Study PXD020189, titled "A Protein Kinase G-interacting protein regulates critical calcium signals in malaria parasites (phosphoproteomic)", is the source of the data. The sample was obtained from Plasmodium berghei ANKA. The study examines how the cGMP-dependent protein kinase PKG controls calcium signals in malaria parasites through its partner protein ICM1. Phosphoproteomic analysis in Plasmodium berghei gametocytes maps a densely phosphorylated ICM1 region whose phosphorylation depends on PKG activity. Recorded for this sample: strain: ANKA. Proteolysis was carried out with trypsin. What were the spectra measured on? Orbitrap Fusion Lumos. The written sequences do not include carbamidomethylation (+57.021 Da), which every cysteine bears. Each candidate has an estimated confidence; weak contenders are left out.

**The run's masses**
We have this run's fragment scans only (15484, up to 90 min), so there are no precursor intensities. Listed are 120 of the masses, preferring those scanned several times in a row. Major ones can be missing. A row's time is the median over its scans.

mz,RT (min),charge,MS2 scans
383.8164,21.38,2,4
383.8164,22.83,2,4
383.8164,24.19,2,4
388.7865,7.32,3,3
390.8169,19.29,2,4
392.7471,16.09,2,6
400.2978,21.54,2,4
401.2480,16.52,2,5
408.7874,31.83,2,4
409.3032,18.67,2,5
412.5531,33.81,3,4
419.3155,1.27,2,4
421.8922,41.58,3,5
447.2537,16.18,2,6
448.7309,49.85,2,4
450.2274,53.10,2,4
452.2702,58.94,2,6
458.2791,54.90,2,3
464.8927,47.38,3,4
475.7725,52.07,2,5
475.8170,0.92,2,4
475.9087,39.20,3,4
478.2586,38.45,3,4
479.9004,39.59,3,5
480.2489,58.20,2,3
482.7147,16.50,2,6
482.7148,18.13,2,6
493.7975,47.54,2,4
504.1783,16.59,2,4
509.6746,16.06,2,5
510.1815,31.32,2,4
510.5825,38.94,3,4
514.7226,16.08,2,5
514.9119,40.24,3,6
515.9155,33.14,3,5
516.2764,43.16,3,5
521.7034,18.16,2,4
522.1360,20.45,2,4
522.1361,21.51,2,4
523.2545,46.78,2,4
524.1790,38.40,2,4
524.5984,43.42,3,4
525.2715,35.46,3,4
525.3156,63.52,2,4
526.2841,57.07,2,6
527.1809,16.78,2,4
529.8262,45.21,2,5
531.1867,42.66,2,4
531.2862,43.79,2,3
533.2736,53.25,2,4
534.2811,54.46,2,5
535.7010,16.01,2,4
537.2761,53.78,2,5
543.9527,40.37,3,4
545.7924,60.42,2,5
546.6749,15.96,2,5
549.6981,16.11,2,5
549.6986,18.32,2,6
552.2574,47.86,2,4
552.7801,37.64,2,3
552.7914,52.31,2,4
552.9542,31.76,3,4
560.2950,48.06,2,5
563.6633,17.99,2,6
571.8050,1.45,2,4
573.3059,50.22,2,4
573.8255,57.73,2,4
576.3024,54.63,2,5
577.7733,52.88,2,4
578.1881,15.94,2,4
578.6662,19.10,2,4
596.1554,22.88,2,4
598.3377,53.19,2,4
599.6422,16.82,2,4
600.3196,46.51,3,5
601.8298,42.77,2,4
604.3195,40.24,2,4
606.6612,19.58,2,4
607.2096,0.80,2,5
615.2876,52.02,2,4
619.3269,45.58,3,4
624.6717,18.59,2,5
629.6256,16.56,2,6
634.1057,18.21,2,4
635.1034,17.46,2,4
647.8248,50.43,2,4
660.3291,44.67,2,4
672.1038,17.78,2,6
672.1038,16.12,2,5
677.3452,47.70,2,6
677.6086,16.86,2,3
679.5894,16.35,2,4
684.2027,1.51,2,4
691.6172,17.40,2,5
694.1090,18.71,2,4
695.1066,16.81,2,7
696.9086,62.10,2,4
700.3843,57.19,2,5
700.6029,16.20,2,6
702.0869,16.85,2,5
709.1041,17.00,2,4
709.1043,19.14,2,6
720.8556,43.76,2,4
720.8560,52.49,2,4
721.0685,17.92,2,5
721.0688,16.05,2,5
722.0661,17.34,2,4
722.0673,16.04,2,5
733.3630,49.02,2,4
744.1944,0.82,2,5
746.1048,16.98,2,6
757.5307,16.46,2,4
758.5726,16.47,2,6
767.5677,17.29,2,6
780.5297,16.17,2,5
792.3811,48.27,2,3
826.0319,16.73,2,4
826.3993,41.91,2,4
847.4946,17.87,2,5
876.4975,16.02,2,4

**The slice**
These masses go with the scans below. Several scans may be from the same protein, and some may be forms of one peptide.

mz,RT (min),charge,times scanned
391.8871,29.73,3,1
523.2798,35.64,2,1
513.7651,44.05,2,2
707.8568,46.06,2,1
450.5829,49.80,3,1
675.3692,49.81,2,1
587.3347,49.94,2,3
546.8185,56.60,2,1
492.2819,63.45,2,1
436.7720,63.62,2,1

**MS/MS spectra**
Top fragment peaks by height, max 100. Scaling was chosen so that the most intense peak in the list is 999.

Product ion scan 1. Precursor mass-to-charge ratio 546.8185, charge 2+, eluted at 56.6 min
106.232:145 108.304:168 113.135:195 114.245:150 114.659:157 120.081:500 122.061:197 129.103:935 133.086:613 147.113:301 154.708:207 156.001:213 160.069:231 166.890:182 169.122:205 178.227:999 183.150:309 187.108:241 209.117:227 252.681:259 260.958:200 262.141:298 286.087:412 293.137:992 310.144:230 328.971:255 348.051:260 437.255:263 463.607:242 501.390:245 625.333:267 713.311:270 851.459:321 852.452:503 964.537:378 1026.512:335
Likeliest peptide: KLDFLTLDK, probability 0.80
Peak identities: {"129.103": "y1-H2O", "120.081": "immonium F", "964.537": "y8", "851.459": "y7", "147.113": "y1", "262.141": "y2"}

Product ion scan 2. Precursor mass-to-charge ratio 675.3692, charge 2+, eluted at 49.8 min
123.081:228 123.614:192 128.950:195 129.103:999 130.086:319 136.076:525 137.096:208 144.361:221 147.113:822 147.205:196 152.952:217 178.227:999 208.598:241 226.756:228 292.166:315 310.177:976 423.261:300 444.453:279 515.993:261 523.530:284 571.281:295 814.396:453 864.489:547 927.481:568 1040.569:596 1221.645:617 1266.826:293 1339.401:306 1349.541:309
Likeliest peptide: KDLENVDILYK, probability 0.99
Peak identities: {"129.103": "y1-H2O", "310.177": "y2", "147.113": "y1", "1221.645": "y10", "1040.569": "b9", "927.481": "b8", "864.489": "y7", "136.076": "immonium Y", "814.396": "b7", "130.086": "y1-NH3", "292.166": "y2-H2O", "423.261": "y3"}

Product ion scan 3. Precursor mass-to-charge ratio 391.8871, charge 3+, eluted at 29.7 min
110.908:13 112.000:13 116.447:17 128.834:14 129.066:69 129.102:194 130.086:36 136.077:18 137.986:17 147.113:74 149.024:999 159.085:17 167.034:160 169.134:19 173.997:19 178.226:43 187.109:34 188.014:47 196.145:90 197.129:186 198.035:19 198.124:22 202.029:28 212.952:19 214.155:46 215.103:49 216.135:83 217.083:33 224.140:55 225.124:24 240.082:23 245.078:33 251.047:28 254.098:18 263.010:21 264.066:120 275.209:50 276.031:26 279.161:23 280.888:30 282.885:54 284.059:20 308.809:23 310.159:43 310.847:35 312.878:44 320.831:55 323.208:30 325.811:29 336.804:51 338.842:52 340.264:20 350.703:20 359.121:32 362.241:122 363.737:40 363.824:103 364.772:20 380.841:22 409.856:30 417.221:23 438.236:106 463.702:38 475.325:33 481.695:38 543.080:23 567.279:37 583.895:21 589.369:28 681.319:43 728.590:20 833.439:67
Likeliest peptide: QIVDENISKK, probability 0.99
Peak identities: {"129.102": "y1-H2O", "362.241": "y3", "438.236": "b4-H2O", "147.113": "y1", "833.439": "y7", "224.140": "b2-H2O", "275.209": "y2", "214.155": "a2", "681.319": "b6-H2O", "567.279": "b5-H2O", "130.086": "y1-NH3", "475.325": "y4", "323.208": "b3-H2O", "589.369": "y5", "225.124": "b2-NH3", "417.221": "y7^2", "350.703": "y6-H2O^2"}

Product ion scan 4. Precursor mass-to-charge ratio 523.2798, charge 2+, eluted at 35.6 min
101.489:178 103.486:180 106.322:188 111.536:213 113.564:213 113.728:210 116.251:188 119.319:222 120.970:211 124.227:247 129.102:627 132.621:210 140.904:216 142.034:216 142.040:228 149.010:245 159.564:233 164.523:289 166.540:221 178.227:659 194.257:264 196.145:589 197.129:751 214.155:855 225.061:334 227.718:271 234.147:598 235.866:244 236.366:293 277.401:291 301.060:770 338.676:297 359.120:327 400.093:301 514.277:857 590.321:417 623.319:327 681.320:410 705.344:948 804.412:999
Likeliest peptide: QIVDENISK, probability 0.99
Peak identities: {"804.412": "y7", "705.344": "y6", "514.277": "p-H2O^2", "214.155": "a2", "129.102": "y1-H2O", "234.147": "y2", "590.321": "y5", "681.320": "b6-H2O", "359.120": "internal DEN"}

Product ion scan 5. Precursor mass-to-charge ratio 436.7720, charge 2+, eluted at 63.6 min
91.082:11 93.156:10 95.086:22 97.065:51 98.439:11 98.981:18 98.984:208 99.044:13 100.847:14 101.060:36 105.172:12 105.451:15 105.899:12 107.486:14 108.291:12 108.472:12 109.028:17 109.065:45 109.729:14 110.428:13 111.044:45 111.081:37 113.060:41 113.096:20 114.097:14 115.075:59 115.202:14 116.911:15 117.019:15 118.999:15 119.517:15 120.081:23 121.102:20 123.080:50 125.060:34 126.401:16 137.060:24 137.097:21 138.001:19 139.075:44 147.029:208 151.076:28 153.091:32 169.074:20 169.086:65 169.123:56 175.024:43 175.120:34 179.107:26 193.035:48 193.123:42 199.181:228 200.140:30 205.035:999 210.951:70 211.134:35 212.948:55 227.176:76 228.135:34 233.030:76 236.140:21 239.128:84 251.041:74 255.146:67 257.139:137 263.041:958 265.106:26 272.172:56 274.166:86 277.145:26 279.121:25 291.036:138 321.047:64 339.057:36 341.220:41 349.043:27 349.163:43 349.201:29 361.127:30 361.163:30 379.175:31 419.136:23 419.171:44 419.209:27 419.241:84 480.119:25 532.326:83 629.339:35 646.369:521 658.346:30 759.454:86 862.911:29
Likeliest peptide: LLNLFPR, probability 0.99
Peak identities: {"646.369": "y5", "199.181": "a2", "759.454": "y6", "419.241": "y3", "532.326": "y4", "227.176": "b2", "255.146": "y2-NH3", "272.172": "y2", "341.220": "b3", "629.339": "y5-NH3", "175.120": "y1", "120.081": "immonium F"}

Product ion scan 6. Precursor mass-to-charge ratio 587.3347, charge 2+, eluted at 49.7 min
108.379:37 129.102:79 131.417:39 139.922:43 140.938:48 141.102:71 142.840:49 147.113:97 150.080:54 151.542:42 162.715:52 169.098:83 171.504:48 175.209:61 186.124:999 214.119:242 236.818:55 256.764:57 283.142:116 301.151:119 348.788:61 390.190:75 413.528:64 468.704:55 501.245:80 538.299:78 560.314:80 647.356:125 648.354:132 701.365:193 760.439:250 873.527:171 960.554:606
Likeliest peptide: NVSIISHYIK, probability 0.99
Peak identities: {"186.124": "a2", "960.554": "y8", "760.439": "y6", "214.119": "b2", "873.527": "y7", "647.356": "y5", "301.151": "b3", "283.142": "b3-H2O", "147.113": "y1", "501.245": "internal ISHY", "560.314": "y4", "129.102": "y1-H2O"}

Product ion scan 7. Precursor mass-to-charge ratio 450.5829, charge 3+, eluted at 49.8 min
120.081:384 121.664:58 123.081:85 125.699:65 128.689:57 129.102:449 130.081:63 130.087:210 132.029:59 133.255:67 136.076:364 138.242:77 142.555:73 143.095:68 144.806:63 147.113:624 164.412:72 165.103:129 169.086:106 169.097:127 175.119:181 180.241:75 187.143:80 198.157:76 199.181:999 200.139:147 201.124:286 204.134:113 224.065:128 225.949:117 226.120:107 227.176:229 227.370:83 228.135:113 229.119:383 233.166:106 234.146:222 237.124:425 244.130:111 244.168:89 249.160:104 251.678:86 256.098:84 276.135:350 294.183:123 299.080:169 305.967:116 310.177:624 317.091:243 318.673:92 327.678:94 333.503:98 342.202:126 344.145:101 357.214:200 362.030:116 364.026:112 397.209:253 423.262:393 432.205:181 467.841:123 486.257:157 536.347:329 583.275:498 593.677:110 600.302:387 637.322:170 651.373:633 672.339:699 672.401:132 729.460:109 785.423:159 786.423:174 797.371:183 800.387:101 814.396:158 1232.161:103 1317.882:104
Same neutral mass as scan 2, in a different charge state and at about the same time. Recurring here: scan 2's b7, y1, y2 and y3.
Likeliest peptide: KDLENVDILYK, probability 0.99
Peak identities: {"651.373": "y5", "147.113": "y1", "310.177": "y2", "583.275": "b5-NH3", "129.102": "y1-H2O", "423.262": "y3", "600.302": "b5", "136.076": "immonium Y", "536.347": "y4", "130.087": "y1-NH3", "357.214": "b3", "797.371": "b7-NH3", "814.396": "b7", "486.257": "b4", "342.202": "internal DIL", "244.130": "b2", "226.120": "b2-H2O"}

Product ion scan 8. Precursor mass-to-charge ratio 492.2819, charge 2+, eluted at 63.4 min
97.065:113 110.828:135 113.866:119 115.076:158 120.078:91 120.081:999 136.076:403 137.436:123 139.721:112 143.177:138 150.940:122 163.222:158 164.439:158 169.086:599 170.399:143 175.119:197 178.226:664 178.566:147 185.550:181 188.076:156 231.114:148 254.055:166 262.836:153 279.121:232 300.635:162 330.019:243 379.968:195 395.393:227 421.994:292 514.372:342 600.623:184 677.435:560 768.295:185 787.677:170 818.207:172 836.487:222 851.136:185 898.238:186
Likeliest peptide: no reliable match

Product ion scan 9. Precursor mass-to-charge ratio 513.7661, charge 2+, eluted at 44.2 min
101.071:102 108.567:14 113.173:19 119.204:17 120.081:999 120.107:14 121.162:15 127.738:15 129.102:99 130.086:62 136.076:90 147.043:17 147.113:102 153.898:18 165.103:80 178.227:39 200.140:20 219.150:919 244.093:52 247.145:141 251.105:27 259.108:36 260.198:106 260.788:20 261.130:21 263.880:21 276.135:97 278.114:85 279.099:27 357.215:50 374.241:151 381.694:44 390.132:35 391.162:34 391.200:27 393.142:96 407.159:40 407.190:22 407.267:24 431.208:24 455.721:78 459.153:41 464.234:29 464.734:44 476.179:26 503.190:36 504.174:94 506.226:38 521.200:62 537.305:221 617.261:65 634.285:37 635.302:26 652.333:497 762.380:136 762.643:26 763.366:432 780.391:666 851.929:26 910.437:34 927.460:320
Likeliest peptide: VFQDYNLK, probability 0.99
Peak identities: {"120.081": "immonium F", "219.150": "a2", "780.391": "y6", "652.333": "y5", "763.366": "y6-NH3", "927.460": "y7", "537.305": "y4", "374.241": "y3", "247.145": "b2", "762.380": "y6-H2O", "260.198": "y2", "147.113": "y1", "101.071": "immonium Q", "129.102": "y1-H2O", "276.135": "internal FQ", "393.142": "internal DYN", "136.076": "immonium Y", "278.114": "internal YN", "455.721": "y7-NH3^2", "130.086": "y1-NH3", "521.200": "internal QDYN", "244.093": "internal QD", "357.215": "y3-NH3", "381.694": "y6-H2O^2", "407.159": "internal QDY", "506.226": "internal DYNL", "391.162": "internal FQD", "910.437": "y7-NH3", "464.234": "y7^2", "251.105": "internal DY-CO", "279.099": "internal DY", "391.200": "internal YNL", "635.302": "y5-NH3"}

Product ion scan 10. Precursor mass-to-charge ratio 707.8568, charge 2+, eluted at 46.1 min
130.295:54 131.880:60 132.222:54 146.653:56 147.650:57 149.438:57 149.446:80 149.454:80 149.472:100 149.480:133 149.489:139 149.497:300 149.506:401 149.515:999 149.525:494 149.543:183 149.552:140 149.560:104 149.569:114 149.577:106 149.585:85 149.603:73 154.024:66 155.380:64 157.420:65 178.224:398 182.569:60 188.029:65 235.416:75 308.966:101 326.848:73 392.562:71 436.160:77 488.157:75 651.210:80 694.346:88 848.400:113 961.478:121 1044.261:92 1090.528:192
Likeliest peptide: NPIELTNEEVEK, probability 0.90
Peak identities: {"1090.528": "y9", "961.478": "y8", "848.400": "y7"}

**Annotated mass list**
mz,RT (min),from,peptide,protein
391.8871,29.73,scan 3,QIVDENISKK,Structural maintenance of chromosomes protein (A0A509ALR5)
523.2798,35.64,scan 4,QIVDENISK,Structural maintenance of chromosomes protein (A0A509ALR5)
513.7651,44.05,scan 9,VFQDYNLK,Structural maintenance of chromosomes protein (A0A509ALR5)
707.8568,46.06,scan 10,NPIELTNEEVEK,non-specific serine/threonine protein kinase (A0A509AIQ9)
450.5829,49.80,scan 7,KDLENVDILYK,Structural maintenance of chromosomes protein (A0A509ALR5)
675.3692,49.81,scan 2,KDLENVDILYK,Structural maintenance of chromosomes protein (A0A509ALR5)
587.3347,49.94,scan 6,NVSIISHYIK,Structural maintenance of chromosomes protein (A0A509ALR5)
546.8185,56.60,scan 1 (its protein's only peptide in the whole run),KLDFLTLDK (uncertain),"Uncharacterized protein (A0A509AN95), if the peptide is right (rests on one peptide)"
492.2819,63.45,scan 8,not assigned,-
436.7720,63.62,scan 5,LLNLFPR,non-specific serine/threonine protein kinase (A0A509AIQ9)

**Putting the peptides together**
- Scans 2, 3, 4, 6, 7 and 9: 5 peptides of Structural maintenance of chromosomes protein (PBANKA_1108700, A0A509ALR5). These scans cover residues 1031-1050, 1239-1246 and 1376-1385 of its 1442 residues.
- Scans 5 and 10: 2 peptides of non-specific serine/threonine protein kinase (PBANKA_0808000, A0A509AIQ9). These scans cover residues 648-659 and 748-754 of its 1342 residues.